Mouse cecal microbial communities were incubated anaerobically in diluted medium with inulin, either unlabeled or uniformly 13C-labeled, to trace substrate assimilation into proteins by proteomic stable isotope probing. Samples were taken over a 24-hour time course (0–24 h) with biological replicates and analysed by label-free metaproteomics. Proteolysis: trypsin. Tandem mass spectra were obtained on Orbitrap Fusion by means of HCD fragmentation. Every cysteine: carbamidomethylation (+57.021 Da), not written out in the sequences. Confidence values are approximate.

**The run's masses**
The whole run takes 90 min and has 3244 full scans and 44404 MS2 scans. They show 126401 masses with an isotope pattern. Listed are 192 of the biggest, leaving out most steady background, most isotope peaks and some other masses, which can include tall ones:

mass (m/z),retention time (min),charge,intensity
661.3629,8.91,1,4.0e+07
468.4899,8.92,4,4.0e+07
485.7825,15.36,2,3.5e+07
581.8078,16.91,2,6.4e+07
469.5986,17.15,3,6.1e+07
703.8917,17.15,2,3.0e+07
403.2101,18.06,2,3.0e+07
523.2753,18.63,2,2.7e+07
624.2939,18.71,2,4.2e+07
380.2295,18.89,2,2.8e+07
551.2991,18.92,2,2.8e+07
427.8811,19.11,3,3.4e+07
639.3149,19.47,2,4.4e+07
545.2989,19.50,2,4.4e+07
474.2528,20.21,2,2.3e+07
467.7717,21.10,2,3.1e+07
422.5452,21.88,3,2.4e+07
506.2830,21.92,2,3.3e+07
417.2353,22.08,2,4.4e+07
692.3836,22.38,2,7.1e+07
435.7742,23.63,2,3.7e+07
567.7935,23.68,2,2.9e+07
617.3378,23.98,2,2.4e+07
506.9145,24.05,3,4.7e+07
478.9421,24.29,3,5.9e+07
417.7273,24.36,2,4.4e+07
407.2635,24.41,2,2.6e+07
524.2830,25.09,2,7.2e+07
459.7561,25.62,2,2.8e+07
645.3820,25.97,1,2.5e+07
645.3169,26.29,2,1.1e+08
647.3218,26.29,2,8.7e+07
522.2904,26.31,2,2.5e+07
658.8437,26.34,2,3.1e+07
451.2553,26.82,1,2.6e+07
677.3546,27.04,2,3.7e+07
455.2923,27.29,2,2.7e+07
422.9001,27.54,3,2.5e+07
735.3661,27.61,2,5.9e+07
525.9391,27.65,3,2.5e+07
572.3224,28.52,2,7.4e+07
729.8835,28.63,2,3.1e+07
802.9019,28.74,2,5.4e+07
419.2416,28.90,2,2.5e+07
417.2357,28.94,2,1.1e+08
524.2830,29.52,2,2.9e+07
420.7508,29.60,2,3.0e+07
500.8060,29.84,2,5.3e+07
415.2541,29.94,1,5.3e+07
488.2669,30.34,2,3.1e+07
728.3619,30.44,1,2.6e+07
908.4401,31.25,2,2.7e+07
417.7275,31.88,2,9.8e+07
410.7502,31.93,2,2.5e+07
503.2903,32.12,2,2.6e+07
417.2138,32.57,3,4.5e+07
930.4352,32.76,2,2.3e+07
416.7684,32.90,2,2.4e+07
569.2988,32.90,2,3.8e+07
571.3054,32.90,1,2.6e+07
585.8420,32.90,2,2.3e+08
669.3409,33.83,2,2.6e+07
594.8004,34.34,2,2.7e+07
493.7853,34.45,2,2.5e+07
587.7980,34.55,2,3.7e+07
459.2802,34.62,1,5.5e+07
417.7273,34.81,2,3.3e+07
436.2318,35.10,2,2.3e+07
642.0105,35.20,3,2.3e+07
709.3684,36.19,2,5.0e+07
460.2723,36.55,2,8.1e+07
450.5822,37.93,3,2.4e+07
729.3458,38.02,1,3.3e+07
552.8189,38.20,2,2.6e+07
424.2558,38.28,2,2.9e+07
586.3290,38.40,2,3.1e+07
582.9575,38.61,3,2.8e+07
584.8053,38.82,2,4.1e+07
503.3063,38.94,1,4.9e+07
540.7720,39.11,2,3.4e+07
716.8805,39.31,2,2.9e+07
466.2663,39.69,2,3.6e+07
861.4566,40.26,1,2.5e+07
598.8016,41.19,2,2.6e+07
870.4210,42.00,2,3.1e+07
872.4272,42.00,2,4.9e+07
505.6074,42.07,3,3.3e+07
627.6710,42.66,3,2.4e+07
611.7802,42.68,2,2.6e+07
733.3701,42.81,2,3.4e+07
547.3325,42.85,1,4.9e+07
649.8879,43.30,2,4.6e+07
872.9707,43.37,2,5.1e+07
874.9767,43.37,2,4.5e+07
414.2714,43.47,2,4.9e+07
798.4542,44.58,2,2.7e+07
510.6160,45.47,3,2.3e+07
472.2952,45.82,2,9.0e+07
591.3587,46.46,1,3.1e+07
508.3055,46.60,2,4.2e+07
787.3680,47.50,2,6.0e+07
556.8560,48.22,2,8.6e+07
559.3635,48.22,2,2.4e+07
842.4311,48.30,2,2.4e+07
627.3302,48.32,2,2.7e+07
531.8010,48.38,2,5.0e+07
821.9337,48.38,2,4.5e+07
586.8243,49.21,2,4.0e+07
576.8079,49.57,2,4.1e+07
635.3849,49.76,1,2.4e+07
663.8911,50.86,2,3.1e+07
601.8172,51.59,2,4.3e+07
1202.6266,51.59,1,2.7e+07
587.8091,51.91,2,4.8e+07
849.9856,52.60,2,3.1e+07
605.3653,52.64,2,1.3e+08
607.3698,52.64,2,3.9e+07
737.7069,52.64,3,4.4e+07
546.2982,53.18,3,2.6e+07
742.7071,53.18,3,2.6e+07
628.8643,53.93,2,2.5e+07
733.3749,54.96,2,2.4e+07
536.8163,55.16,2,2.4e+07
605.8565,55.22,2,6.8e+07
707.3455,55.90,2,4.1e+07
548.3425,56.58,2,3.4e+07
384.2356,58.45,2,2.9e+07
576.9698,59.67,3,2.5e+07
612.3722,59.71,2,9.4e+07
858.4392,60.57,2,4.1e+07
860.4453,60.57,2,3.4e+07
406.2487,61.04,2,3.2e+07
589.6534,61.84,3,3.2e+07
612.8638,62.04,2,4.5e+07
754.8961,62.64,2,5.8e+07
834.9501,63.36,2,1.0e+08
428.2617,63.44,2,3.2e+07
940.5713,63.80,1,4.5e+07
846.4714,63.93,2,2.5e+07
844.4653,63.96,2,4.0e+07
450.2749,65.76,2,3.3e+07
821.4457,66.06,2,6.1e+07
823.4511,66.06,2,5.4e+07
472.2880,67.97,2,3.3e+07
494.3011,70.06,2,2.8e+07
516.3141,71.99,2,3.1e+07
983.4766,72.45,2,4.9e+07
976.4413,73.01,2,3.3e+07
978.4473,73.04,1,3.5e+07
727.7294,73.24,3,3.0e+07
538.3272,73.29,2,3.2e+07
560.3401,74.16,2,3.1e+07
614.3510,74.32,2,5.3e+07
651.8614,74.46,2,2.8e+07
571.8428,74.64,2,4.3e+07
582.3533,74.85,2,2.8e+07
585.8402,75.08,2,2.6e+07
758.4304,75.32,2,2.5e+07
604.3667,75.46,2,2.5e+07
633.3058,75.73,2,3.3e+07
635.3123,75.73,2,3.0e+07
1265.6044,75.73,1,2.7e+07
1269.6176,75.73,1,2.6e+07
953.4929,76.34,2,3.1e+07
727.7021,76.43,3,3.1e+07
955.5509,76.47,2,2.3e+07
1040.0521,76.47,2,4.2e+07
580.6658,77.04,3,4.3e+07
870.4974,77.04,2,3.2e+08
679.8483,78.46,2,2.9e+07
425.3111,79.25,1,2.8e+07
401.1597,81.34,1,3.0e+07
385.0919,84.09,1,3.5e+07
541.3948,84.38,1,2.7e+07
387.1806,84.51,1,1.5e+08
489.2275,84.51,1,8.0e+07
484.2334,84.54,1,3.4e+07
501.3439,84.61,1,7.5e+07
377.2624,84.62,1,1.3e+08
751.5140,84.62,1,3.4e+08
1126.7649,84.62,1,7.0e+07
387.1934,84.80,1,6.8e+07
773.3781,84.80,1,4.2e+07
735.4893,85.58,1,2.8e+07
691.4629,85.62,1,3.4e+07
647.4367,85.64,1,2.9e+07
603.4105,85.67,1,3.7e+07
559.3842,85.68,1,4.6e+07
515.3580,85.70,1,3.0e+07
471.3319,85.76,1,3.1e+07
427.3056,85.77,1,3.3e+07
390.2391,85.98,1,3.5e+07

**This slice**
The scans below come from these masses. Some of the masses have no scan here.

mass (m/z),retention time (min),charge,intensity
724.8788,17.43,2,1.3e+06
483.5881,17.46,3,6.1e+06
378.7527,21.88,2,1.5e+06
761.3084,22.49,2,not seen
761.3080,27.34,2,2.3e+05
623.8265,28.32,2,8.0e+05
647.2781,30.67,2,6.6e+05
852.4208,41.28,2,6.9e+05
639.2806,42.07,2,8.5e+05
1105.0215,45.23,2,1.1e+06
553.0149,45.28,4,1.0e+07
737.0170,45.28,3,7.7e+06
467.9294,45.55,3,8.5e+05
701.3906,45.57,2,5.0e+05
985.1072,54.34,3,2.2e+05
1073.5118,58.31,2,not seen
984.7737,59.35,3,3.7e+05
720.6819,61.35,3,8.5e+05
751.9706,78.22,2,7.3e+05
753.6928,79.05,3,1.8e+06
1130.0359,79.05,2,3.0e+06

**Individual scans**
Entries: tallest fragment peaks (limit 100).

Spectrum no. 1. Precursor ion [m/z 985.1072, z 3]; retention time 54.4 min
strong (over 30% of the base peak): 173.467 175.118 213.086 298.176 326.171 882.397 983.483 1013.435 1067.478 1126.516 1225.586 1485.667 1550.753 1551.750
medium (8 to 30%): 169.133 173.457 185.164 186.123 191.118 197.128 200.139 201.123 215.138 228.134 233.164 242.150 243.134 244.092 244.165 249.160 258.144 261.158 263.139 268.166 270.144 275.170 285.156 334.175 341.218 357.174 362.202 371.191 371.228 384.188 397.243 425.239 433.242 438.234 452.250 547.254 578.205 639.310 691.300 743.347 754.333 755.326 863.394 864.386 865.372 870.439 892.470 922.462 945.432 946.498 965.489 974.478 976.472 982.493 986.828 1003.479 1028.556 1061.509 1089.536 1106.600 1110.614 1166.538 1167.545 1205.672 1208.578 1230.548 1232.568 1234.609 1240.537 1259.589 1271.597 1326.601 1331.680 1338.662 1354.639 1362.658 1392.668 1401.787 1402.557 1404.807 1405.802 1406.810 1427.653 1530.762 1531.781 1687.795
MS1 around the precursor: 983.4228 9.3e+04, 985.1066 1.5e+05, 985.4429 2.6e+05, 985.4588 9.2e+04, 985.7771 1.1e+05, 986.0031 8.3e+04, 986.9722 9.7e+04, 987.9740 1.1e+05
Likeliest peptide: LTTCANAGDYSTM[Oxidation]PDIVLMQDNSYQK picked at isotope +1 (0.99)
Assignments: {"y2": 275.170, "y3": 438.234, "y4++": 263.139, "y5": 639.310, "y6": 754.333, "y7": 882.397, "y8": 1013.435, "y9": 1126.516, "y10": 1225.586, "y11": 1338.662, "y13": 1550.753, "b2": 215.138, "b5": 547.254, "b13": 1402.557, "y2-NH3": 258.144, "y7-H2O": 864.386, "y7-NH3": 865.372, "y22-NH3++": 1230.548, "b2-H2O": 197.128, "b3-H2O": 298.176, "internal AGD": 244.092, "internal PDI": 326.171, "internal PDIV": 425.239, "y13 isotope": 1551.750}

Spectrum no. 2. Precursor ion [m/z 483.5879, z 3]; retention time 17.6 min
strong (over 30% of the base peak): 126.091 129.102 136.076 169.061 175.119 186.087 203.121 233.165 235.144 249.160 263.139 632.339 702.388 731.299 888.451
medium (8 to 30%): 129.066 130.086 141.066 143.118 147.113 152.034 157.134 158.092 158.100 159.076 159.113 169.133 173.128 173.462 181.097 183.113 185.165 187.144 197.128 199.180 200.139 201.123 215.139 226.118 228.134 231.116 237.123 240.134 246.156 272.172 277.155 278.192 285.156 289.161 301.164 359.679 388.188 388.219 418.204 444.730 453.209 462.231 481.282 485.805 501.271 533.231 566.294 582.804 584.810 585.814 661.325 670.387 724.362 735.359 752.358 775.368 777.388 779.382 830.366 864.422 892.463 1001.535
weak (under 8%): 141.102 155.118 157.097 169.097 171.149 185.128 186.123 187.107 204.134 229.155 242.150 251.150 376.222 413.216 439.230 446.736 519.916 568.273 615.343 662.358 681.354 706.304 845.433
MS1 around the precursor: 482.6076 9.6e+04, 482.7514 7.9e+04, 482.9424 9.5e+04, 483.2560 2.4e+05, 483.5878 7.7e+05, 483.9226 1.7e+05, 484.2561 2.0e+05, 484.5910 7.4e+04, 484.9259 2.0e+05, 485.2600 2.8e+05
Likeliest peptide: GQVYILNKDEGGR (0.99)
Assignments: {"y1": 175.119, "y3": 289.161, "y4": 418.204, "y5": 533.231, "y6": 661.325, "y7": 775.368, "y7++": 388.188, "y8": 888.451, "y8++": 444.730, "y9": 1001.535, "y9++": 501.271, "y10++": 582.804, "y11++": 632.339, "b2": 186.087, "b3": 285.156, "b2-NH3": 169.061, "a2": 158.092, "internal VYI": 376.222, "Imm-Y": 136.076}

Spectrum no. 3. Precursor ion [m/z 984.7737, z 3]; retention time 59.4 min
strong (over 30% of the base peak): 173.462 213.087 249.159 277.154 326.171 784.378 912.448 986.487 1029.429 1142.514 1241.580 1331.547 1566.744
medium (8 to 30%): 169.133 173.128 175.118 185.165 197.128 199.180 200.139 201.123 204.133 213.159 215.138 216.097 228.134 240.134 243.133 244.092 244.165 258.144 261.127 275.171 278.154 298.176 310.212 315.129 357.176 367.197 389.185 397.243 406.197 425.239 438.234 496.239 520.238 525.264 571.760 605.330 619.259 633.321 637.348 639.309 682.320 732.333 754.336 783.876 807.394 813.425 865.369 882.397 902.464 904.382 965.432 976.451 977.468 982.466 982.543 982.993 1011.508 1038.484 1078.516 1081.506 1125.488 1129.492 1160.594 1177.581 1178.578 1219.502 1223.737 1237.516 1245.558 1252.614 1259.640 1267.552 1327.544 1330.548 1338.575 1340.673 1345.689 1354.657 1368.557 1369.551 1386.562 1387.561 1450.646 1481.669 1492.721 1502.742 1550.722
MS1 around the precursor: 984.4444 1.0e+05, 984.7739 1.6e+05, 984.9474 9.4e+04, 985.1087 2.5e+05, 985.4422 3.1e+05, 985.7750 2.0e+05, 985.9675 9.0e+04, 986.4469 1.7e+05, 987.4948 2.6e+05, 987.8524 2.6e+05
Likeliest peptide: LTTCANAGDYSTMPDIVLM[Oxidation]QDNSYQK (0.99)
Assignments: {"y2": 275.171, "y3": 438.234, "y4": 525.264, "y5": 639.309, "y6": 754.336, "y7": 882.397, "y8": 1029.429, "y9": 1142.514, "y9++": 571.760, "y10": 1241.580, "y11": 1354.657, "y13": 1566.744, "y13++": 783.876, "b2": 215.138, "b7": 732.333, "b9": 904.382, "b13": 1386.562, "y2-NH3": 258.144, "y7-NH3": 865.369, "y8-CH4SO": 965.432, "y9-CH4SO": 1078.516, "y9-NH3": 1125.488, "y10-CH4SO": 1177.581, "y13-CH4SO": 1502.742, "b2-H2O": 197.128, "b3-H2O": 298.176, "b12-H2O": 1237.516, "b13-H2O": 1368.557, "internal AGD": 244.092, "internal PDI": 326.171, "internal LM[Oxidation]Q": 389.185, "internal PDIV": 425.239, "y13++ isotope": 784.378, "y10-CH4SO isotope": 1178.578, "b13-H2O isotope": 1369.551, "b13 isotope": 1387.561}

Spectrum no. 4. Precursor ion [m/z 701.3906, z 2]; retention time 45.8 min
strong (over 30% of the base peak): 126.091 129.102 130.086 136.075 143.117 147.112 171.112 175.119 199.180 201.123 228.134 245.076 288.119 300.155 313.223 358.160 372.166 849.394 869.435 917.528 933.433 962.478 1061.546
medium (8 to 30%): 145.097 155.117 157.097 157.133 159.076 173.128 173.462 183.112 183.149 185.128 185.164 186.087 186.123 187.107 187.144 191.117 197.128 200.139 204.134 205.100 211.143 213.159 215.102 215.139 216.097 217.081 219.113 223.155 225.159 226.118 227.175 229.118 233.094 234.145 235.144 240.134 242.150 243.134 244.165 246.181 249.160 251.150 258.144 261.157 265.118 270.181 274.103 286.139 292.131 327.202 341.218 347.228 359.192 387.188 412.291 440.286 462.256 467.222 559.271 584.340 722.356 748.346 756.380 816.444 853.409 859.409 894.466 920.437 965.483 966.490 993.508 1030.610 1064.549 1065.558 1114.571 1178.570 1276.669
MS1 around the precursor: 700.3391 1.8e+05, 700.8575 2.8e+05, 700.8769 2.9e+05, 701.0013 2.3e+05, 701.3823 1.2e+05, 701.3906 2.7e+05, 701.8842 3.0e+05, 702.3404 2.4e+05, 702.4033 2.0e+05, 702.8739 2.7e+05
Likeliest peptide: GIGIVLTNGDDISK (0.90)
Assignments: {"y1": 147.112, "y2": 234.145, "y3": 347.228, "y4": 462.256, "y7": 748.346, "y8": 849.394, "y9": 962.478, "y10": 1061.546, "b2": 171.112, "b3": 228.134, "b4": 341.218, "b5": 440.286, "y1-H2O": 129.102, "y1-NH3": 130.086, "y5-H2O": 559.271, "a2": 143.117, "a3": 200.139, "a4": 313.223, "a5": 412.291, "internal GIV": 270.181}

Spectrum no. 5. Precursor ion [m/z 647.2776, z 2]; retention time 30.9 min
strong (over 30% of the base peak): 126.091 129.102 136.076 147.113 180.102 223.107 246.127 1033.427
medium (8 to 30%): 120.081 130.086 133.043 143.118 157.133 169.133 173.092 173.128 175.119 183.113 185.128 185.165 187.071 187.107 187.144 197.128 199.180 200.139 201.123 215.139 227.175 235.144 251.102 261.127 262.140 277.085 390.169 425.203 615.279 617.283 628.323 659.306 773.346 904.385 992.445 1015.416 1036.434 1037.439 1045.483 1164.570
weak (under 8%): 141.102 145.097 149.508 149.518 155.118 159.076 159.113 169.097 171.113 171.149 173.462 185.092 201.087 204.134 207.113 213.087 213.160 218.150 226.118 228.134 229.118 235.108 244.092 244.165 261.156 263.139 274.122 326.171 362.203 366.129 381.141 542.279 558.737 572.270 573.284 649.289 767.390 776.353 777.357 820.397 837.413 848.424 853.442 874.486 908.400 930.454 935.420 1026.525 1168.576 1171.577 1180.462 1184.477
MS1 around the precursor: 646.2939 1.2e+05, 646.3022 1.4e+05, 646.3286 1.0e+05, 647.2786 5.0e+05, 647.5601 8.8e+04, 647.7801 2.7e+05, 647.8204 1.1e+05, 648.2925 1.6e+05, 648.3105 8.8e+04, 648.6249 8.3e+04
Likeliest peptide: LM[Oxidation]EMNSFYDK (0.99)
Assignments: {"y1": 147.113, "y2": 262.140, "y3": 425.203, "y4": 572.270, "y5": 659.306, "y6": 773.346, "y7": 904.385, "y8": 1033.427, "y9": 1180.462, "b2": 261.127, "b3": 390.169, "y1-H2O": 129.102, "y1-NH3": 130.086, "y8-H2O": 1015.416, "b2-CH4SO": 197.128, "b3-CH4SO": 326.171, "precursor-CH4SO++": 615.279, "Imm-F": 120.081, "Imm-Y": 136.076}

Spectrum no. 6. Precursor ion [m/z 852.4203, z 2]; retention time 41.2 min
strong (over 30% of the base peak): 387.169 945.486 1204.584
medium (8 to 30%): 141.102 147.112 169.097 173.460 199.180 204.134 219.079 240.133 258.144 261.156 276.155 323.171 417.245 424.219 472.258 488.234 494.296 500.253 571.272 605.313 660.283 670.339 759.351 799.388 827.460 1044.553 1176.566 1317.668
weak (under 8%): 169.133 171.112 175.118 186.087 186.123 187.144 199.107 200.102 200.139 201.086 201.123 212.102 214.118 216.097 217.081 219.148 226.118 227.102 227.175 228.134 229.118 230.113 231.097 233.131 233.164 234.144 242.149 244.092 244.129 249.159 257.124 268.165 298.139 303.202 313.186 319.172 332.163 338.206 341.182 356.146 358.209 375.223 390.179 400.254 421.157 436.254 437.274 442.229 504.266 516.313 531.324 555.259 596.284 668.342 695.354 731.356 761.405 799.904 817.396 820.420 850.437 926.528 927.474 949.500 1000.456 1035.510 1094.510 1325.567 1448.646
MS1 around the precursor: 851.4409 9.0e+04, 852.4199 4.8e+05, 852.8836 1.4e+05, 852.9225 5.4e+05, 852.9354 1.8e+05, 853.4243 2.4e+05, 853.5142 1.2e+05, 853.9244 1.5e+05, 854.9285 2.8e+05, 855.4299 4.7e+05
Likeliest peptide: PAAM[Oxidation]ICVPSGVTEVEK (0.99)
Assignments: {"y1": 147.112, "y2": 276.155, "y3": 375.223, "y4": 504.266, "y5": 605.313, "y7": 761.405, "y9": 945.486, "y10": 1044.553, "y11": 1204.584, "y12": 1317.668, "b2": 169.097, "b3": 240.133, "b4": 387.169, "b5": 500.253, "b6": 660.283, "b7": 759.351, "b10": 1000.456, "y2-H2O": 258.144, "y9-H2O": 927.474, "b4-CH4SO": 323.171, "b5-CH4SO": 436.254, "b6-CH4SO": 596.284, "b7-CH4SO": 695.354, "a2": 141.102, "a5": 472.258, "a7": 731.356, "precursor-CH4SO++": 820.420, "internal VT": 201.123, "internal AM[Oxidation]": 219.079, "internal SGV-H2O": 226.118, "internal EV": 229.118, "internal TE": 231.097, "internal SGV": 244.129, "internal AM[Oxidation]I": 332.163, "internal VPSG": 341.182, "internal M[Oxidation]IC": 421.157, "internal PSGVT": 442.229, "internal PSGVTE": 571.272}

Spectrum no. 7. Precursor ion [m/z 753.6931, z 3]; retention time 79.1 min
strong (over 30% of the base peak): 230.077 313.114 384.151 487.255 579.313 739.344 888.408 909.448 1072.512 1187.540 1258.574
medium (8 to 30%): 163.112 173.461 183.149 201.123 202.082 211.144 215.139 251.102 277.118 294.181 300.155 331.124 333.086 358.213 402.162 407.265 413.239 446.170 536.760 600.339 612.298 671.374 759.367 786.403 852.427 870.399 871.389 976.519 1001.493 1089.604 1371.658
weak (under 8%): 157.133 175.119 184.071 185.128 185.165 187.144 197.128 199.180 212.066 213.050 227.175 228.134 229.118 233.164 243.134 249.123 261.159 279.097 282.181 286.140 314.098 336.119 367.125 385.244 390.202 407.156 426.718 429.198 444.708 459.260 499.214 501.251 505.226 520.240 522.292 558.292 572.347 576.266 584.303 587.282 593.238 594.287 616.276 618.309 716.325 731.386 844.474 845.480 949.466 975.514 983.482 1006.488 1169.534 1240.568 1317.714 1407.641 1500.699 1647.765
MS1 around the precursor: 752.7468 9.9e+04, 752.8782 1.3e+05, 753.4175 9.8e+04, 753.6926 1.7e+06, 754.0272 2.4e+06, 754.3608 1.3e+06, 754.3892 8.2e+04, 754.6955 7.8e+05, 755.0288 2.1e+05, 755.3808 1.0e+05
Likeliest peptide: NDTAPIFEIADYGICGDLFK (0.99)
Assignments: {"y2": 294.181, "y3": 407.265, "y4": 522.292, "y5": 579.313, "y6": 739.344, "y7": 852.427, "y7++": 426.718, "y8": 909.448, "y9++": 536.760, "y11": 1258.574, "y12": 1371.658, "y13": 1500.699, "y14": 1647.765, "b2": 230.077, "b3": 331.124, "b4": 402.162, "b5": 499.214, "b6": 612.298, "b7": 759.367, "b8": 888.408, "b9": 1001.493, "b13": 1407.641, "y11-H2O": 1240.568, "y18-H2O++": 1006.488, "b2-H2O": 212.066, "b2-NH3": 213.050, "b3-H2O": 313.114, "b3-NH3": 314.098, "b4-H2O": 384.151, "b6-H2O": 594.287, "b8-H2O": 870.399, "b8-NH3": 871.389, "b9-H2O": 983.482, "a2": 202.082, "a6": 584.303, "internal IA-CO": 157.133, "internal PI-CO": 183.149, "internal IA": 185.128, "internal DL-CO": 201.123, "internal PI": 211.144, "internal EI-CO": 215.139, "internal DL": 229.118, "internal IF-CO": 233.164, "internal EI": 243.134, "internal FE-CO": 249.123, "internal DY-CO": 251.102, "internal IF": 261.159, "internal FE": 277.118, "internal DY": 279.097, "internal API": 282.181, "internal GDL": 286.140, "internal IAD": 300.155, "internal CGD": 333.086, "internal DYG": 336.119, "internal PIF": 358.213, "internal IFE": 390.202, "internal ADYG": 407.156, "internal EIAD": 429.198, "internal ICGD": 446.170, "internal PIFE": 487.255, "internal PIFEI": 600.339, "internal PIFEIA": 671.374}

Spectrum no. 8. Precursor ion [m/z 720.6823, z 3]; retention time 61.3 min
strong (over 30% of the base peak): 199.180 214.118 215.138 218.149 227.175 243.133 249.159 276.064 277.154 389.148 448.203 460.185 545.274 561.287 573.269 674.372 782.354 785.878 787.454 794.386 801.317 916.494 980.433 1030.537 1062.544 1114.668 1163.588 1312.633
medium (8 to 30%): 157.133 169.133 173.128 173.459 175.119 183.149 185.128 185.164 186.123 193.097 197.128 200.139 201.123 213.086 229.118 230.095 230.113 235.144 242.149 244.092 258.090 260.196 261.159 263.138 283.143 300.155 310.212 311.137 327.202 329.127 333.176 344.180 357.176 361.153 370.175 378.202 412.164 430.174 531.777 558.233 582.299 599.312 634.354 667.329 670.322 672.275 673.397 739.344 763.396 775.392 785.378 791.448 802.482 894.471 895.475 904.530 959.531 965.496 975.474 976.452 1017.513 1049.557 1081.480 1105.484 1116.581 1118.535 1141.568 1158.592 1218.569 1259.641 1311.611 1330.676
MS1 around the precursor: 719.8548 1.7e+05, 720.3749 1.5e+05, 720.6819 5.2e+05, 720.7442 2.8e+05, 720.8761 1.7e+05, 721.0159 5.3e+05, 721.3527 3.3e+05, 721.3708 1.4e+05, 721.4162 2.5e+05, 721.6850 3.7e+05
Likeliest peptide: unassigned

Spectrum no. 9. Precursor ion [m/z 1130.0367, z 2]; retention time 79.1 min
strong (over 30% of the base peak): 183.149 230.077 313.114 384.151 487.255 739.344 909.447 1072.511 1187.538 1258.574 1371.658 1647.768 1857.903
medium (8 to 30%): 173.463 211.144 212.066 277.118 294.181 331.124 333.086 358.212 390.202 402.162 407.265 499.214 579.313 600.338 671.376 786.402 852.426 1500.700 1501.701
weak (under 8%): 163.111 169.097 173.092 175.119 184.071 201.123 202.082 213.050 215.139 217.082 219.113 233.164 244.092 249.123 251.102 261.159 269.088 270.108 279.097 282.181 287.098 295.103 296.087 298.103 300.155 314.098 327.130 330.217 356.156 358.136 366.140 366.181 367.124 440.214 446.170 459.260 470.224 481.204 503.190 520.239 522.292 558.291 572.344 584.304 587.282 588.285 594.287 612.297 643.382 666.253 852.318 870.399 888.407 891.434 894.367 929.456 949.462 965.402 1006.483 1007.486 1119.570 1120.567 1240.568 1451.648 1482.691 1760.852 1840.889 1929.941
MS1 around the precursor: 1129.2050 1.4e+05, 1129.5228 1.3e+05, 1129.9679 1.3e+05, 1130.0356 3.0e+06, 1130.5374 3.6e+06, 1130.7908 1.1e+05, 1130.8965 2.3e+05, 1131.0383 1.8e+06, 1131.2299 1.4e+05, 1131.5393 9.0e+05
The same neutral mass as scan 7, in a different charge state and at about the same time. The peaks in common include scan 7's y5, y6, y7, y8, y11, y12, y13 and y14.
Likeliest peptide: NDTAPIFEIADYGICGDLFK (0.99)
Assignments: {"y2": 294.181, "y3": 407.265, "y4": 522.292, "y5": 579.313, "y6": 739.344, "y7": 852.426, "y8": 909.447, "y11": 1258.574, "y12": 1371.658, "y13": 1500.700, "y14": 1647.768, "y15": 1760.852, "y16": 1857.903, "y16++": 929.456, "b2": 230.077, "b3": 331.124, "b4": 402.162, "b5": 499.214, "b6": 612.297, "b8": 888.407, "y8-H2O": 891.434, "y11-H2O": 1240.568, "y13-H2O": 1482.691, "y16-NH3": 1840.889, "b2-H2O": 212.066, "b2-NH3": 213.050, "b3-H2O": 313.114, "b3-NH3": 314.098, "b4-H2O": 384.151, "b5-H2O": 481.204, "b6-H2O": 594.287, "b8-H2O": 870.399, "a2": 202.082, "a6": 584.304, "internal AP": 169.097, "internal TA": 173.092, "internal PI-CO": 183.149, "internal PI": 211.144, "internal DT": 217.082, "internal IF-CO": 233.164, "internal FE-CO": 249.123, "internal DY-CO": 251.102, "internal IF": 261.159, "internal FE": 277.118, "internal DY": 279.097, "internal API": 282.181, "internal IAD": 300.155, "internal CGD": 333.086, "internal PIF": 358.212, "internal IFE": 390.202, "internal ICGD": 446.170, "internal PIFE": 487.255, "internal PIFEI": 600.338, "internal PIFEIA": 671.376, "y13 isotope": 1501.701}

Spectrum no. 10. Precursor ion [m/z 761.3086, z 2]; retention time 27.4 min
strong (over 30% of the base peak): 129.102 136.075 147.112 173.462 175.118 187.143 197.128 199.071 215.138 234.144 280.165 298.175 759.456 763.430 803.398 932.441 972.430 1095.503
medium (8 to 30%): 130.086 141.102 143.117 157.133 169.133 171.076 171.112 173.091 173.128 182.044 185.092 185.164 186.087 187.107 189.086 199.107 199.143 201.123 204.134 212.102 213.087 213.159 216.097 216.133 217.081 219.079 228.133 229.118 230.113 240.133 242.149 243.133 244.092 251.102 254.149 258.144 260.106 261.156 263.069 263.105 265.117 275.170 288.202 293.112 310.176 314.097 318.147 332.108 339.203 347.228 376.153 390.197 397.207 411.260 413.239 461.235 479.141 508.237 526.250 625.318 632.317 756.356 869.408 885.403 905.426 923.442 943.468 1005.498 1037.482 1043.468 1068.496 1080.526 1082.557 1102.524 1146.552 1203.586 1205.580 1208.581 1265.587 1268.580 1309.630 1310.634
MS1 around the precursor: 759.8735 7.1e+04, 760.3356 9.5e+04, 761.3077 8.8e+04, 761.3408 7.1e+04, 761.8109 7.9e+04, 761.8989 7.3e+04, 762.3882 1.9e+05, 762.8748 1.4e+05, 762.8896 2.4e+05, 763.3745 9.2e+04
Likeliest peptide: DTDM[Oxidation]ASEMVEYSK (0.99)
Assignments: {"y1": 147.112, "y2": 234.144, "y3": 397.207, "y4": 526.250, "y5": 625.318, "y6": 756.356, "y7": 885.403, "y8": 972.430, "y9": 1043.468, "b2": 217.081, "b3": 332.108, "b4": 479.141, "y1-H2O": 129.102, "y1-NH3": 130.086, "y2-H2O": 216.133, "y4-H2O": 508.237, "b2-H2O": 199.071, "b3-H2O": 314.097, "a2": 189.086, "Imm-Y": 136.075}

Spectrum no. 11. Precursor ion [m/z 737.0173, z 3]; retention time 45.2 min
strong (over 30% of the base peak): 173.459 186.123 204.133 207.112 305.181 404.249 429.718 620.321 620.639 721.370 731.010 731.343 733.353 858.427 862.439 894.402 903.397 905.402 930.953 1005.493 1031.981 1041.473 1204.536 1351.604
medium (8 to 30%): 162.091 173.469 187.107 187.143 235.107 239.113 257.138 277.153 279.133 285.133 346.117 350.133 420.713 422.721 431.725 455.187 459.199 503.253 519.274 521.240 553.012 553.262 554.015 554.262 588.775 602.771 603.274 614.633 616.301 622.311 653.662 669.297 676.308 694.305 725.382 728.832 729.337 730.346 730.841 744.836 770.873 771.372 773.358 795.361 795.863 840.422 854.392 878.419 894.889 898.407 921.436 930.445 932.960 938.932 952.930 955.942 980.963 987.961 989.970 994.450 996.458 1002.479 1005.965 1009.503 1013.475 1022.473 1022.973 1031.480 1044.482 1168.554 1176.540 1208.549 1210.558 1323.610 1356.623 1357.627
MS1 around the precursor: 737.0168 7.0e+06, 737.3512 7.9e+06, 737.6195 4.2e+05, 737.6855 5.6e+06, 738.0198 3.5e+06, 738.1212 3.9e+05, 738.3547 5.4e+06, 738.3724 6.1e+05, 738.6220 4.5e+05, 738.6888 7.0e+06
Likeliest peptide: FSDYRPQFYFHTTDVTGK (0.99)
Assignments: {"y2": 204.133, "y3": 305.181, "y4": 404.249, "y5": 519.274, "y6": 620.321, "y7": 721.370, "y8": 858.427, "y8++": 429.718, "y9": 1005.493, "y9++": 503.253, "y10": 1168.554, "y13++": 770.873, "y15++": 930.445, "y15+++": 620.639, "y16++": 987.961, "y17++": 1031.480, "b2": 235.107, "b3": 350.133, "b5": 669.297, "b7": 894.402, "b8": 1041.473, "b8++": 521.240, "b9": 1204.536, "b9++": 602.771, "b10": 1351.604, "b10++": 676.308, "b11++": 744.836, "b12++": 795.361, "b14++": 903.397, "b15++": 952.930, "y2-H2O": 186.123, "y2-NH3": 187.107, "y8-H2O": 840.422, "y8-H2O++": 420.713, "y17-H2O++": 1022.473, "b14-NH3++": 894.889, "b16-H2O++": 994.450, "a2": 207.112, "a8": 1013.475, "a9": 1176.540, "a10": 1323.610, "precursor-H2O+++": 731.010, "precursor-NH3+++": 731.343, "internal HT": 239.113, "internal FH-CO": 257.138, "internal FH": 285.133, "internal HTTD": 455.187, "b9++ isotope": 603.274, "y13++ isotope": 771.372, "b12++ isotope": 795.863, "y15++ isotope": 930.953, "y17-H2O++ isotope": 1022.973, "y17++ isotope": 1031.981}

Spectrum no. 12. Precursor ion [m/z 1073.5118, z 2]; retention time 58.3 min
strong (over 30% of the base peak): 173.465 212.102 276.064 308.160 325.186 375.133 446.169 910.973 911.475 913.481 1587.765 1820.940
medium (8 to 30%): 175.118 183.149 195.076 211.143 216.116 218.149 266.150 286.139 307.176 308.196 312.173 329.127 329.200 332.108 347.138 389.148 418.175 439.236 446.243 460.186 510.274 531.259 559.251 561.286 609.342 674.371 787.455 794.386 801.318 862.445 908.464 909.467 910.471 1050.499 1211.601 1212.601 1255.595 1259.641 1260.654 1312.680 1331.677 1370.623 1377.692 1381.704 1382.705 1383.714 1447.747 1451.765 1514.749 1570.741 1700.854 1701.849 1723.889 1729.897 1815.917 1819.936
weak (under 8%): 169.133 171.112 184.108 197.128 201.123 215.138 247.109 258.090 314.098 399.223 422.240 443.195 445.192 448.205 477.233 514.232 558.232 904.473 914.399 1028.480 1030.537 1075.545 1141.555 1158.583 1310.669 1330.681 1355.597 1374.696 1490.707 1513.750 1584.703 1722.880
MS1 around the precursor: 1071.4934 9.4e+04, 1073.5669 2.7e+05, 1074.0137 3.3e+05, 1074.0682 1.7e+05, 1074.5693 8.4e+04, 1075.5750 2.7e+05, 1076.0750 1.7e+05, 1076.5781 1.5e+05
Likeliest peptide: CDVALPCATQNELLIDDAK (0.99)
Assignments: {"y2": 218.149, "y4": 448.205, "y5": 561.286, "y6": 674.371, "y7": 787.455, "y9": 1030.537, "y11": 1259.641, "y12": 1330.681, "y13": 1490.707, "y14": 1587.765, "y14++": 794.386, "y15": 1700.854, "b2": 276.064, "b3": 375.133, "b4": 446.169, "b5": 559.251, "y2-NH3": 201.123, "y12-H2O": 1312.680, "y14-NH3": 1570.741, "a3": 347.138, "a4": 418.175, "a5": 531.259, "internal DVA": 286.139, "internal PCA": 329.127, "internal DVAL": 399.223, "internal PCATQ": 558.232, "y11 isotope": 1260.654, "y12 isotope": 1331.677, "y15 isotope": 1701.849}

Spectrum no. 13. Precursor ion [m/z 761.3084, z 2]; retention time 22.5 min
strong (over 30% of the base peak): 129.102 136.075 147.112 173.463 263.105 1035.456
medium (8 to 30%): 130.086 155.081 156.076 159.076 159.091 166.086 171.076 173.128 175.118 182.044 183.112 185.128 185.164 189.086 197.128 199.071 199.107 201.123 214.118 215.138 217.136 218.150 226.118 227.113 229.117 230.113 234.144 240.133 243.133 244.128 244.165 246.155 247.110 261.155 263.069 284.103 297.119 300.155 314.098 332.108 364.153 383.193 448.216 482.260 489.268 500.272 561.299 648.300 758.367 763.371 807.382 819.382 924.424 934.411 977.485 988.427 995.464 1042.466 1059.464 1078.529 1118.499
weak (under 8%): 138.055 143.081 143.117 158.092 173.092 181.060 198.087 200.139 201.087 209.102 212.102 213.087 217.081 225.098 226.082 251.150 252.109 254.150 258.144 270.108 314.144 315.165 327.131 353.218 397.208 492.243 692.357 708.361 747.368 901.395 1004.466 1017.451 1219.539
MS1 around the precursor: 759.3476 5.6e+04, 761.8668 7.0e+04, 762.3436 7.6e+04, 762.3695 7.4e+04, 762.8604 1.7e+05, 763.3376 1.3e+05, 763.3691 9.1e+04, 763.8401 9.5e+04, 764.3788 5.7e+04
Same precursor as scan 10, but 5 min earlier. A modification may sit on another residue here, which would move the fragments between the two sites. Recurring here: scan 10's b2, b3, y1, y2 and y3.
Likeliest peptide: DTDMASEM[Oxidation]VEYSK (0.99)
Assignments: {"y1": 147.112, "y2": 234.144, "y3": 397.208, "y7": 901.395, "y8": 988.427, "y9": 1059.464, "b2": 217.081, "b3": 332.108, "y1-H2O": 129.102, "y1-NH3": 130.086, "y8-CH4SO": 924.424, "y9-CH4SO": 995.464, "b2-H2O": 199.071, "b3-H2O": 314.098, "a2": 189.086, "Imm-Y": 136.075}

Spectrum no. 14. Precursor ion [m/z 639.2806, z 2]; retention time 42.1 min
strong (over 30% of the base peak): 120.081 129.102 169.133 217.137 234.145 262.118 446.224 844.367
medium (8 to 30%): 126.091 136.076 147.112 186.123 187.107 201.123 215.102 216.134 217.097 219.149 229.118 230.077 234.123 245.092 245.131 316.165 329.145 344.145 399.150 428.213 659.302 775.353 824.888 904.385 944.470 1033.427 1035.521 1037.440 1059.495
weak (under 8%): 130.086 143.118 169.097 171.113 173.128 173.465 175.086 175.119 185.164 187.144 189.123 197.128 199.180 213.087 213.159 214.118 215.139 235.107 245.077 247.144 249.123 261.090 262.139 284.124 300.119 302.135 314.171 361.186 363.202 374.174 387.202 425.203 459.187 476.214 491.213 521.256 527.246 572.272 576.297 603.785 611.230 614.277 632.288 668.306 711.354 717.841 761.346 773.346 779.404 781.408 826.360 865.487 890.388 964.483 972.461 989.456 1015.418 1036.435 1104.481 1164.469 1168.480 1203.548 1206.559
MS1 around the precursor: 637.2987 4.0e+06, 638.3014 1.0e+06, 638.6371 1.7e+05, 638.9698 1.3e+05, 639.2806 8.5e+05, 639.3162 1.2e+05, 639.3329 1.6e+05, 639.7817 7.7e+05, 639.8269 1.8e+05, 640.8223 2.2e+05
Against scan 5, the neutral mass is about 15.99 Da lighter. Recurring here: scan 5's y1, y2, y3, y4, y5, y6, y7 and y8. Shifted by that mass: scan 5's b2 to 245.131, b3 to 374.174, y9 to 1164.469.
Likeliest peptide: LMEMNSFYDK (0.99)
Assignments: {"y1": 147.112, "y2": 262.139, "y3": 425.203, "y4": 572.272, "y5": 659.302, "y6": 773.346, "y7": 904.385, "y8": 1033.427, "y9": 1164.469, "b2": 245.131, "b3": 374.174, "y1-H2O": 129.102, "y1-NH3": 130.086, "y8-H2O": 1015.418, "a2": 217.137, "Imm-F": 120.081, "Imm-Y": 136.076}

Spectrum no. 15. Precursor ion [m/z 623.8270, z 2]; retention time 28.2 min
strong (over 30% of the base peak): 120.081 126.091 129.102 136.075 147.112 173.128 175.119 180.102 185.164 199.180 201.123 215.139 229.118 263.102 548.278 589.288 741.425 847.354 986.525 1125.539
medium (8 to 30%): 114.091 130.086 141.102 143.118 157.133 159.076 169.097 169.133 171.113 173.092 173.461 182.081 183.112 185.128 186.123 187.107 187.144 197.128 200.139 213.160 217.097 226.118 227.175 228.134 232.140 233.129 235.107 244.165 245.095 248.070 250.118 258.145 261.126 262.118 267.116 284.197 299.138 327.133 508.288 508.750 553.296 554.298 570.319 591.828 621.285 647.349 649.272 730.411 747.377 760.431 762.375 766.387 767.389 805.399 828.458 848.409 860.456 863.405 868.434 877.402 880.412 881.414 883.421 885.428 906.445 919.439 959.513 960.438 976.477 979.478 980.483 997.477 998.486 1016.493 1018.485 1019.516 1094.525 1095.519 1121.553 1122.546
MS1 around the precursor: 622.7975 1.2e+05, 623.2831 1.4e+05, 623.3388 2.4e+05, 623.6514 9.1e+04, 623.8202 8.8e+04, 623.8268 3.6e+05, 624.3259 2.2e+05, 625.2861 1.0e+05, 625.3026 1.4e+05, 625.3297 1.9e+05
Likeliest peptide: IM[Oxidation]GTSPLQIDR (0.60)
Assignments: {"y1": 175.119, "y6": 741.425, "y7": 828.458, "y9": 986.525, "b2": 261.126, "b2-CH4SO": 197.128, "a2": 233.129, "precursor-CH4SO++": 591.828}

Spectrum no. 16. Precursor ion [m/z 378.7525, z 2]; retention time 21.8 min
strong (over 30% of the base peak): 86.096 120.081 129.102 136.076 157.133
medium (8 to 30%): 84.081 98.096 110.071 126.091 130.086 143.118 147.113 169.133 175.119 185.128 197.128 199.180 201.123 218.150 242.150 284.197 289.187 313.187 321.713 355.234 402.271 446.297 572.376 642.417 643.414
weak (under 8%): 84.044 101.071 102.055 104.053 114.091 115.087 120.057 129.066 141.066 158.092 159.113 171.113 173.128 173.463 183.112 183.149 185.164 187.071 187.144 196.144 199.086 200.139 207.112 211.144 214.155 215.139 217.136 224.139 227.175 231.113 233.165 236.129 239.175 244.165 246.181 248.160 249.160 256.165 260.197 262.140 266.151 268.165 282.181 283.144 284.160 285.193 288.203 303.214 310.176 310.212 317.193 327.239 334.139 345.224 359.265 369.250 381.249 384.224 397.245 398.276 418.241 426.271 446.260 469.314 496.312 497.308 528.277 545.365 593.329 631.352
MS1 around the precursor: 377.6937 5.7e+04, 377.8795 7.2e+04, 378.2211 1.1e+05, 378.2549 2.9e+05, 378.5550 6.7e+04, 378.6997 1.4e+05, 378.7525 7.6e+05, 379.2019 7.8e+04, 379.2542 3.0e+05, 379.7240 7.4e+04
Likeliest peptide: IAGILAAK (0.75) or LAAVLAAK (0.15)
Different peptides fit this precursor.
Assignments for the leading candidate: {"y1": 147.113, "y2": 218.150, "y3": 289.187, "y4": 402.271, "y6": 572.376, "y7": 643.414, "b2": 185.128, "b3": 242.150, "b4": 355.234, "y1-H2O": 129.102, "y1-NH3": 130.086, "y2-H2O": 200.139, "y2-NH3": 201.123, "b3-H2O": 224.139, "a2": 157.133, "a3": 214.155, "a4": 327.239, "internal AG-CO": 101.071, "internal AG": 129.066, "internal GI-CO": 143.118, "internal GI": 171.113, "internal IL-CO": 199.180, "internal IL": 227.175, "internal LAA": 256.165, "internal GIL": 284.197, "internal ILAA": 369.250, "Imm-K-NH3": 84.081, "Imm-L/I": 86.096}
Another precursor seems to contribute: LPVSVLK, charge 2, m/z 378.25; its peaks: b2 211.144, y2 260.197, b3 310.212, y3 359.265, b4 397.245, y4 446.297, b5 496.312, y5 545.365, y6 642.417

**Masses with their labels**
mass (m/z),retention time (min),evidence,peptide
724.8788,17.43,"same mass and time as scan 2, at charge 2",GQVYILNKDEGGR
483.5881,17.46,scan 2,GQVYILNKDEGGR
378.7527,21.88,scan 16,IAGILAAK (uncertain)
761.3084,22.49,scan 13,DTDMASEM[Oxidation]VEYSK
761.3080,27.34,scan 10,DTDM[Oxidation]ASEMVEYSK
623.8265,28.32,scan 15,IM[Oxidation]GTSPLQIDR (uncertain)
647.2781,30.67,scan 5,LM[Oxidation]EMNSFYDK
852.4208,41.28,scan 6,PAAM[Oxidation]ICVPSGVTEVEK
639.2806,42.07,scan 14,LMEMNSFYDK
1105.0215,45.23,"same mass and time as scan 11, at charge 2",FSDYRPQFYFHTTDVTGK
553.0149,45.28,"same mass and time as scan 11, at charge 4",FSDYRPQFYFHTTDVTGK
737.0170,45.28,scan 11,FSDYRPQFYFHTTDVTGK
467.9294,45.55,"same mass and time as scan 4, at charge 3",GIGIVLTNGDDISK
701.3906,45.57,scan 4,GIGIVLTNGDDISK
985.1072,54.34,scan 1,LTTCANAGDYSTM[Oxidation]PDIVLMQDNSYQK picked at isotope +1
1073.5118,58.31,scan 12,CDVALPCATQNELLIDDAK
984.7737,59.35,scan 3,LTTCANAGDYSTMPDIVLM[Oxidation]QDNSYQK
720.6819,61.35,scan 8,unknown
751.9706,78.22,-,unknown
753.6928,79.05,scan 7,NDTAPIFEIADYGICGDLFK
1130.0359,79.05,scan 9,NDTAPIFEIADYGICGDLFK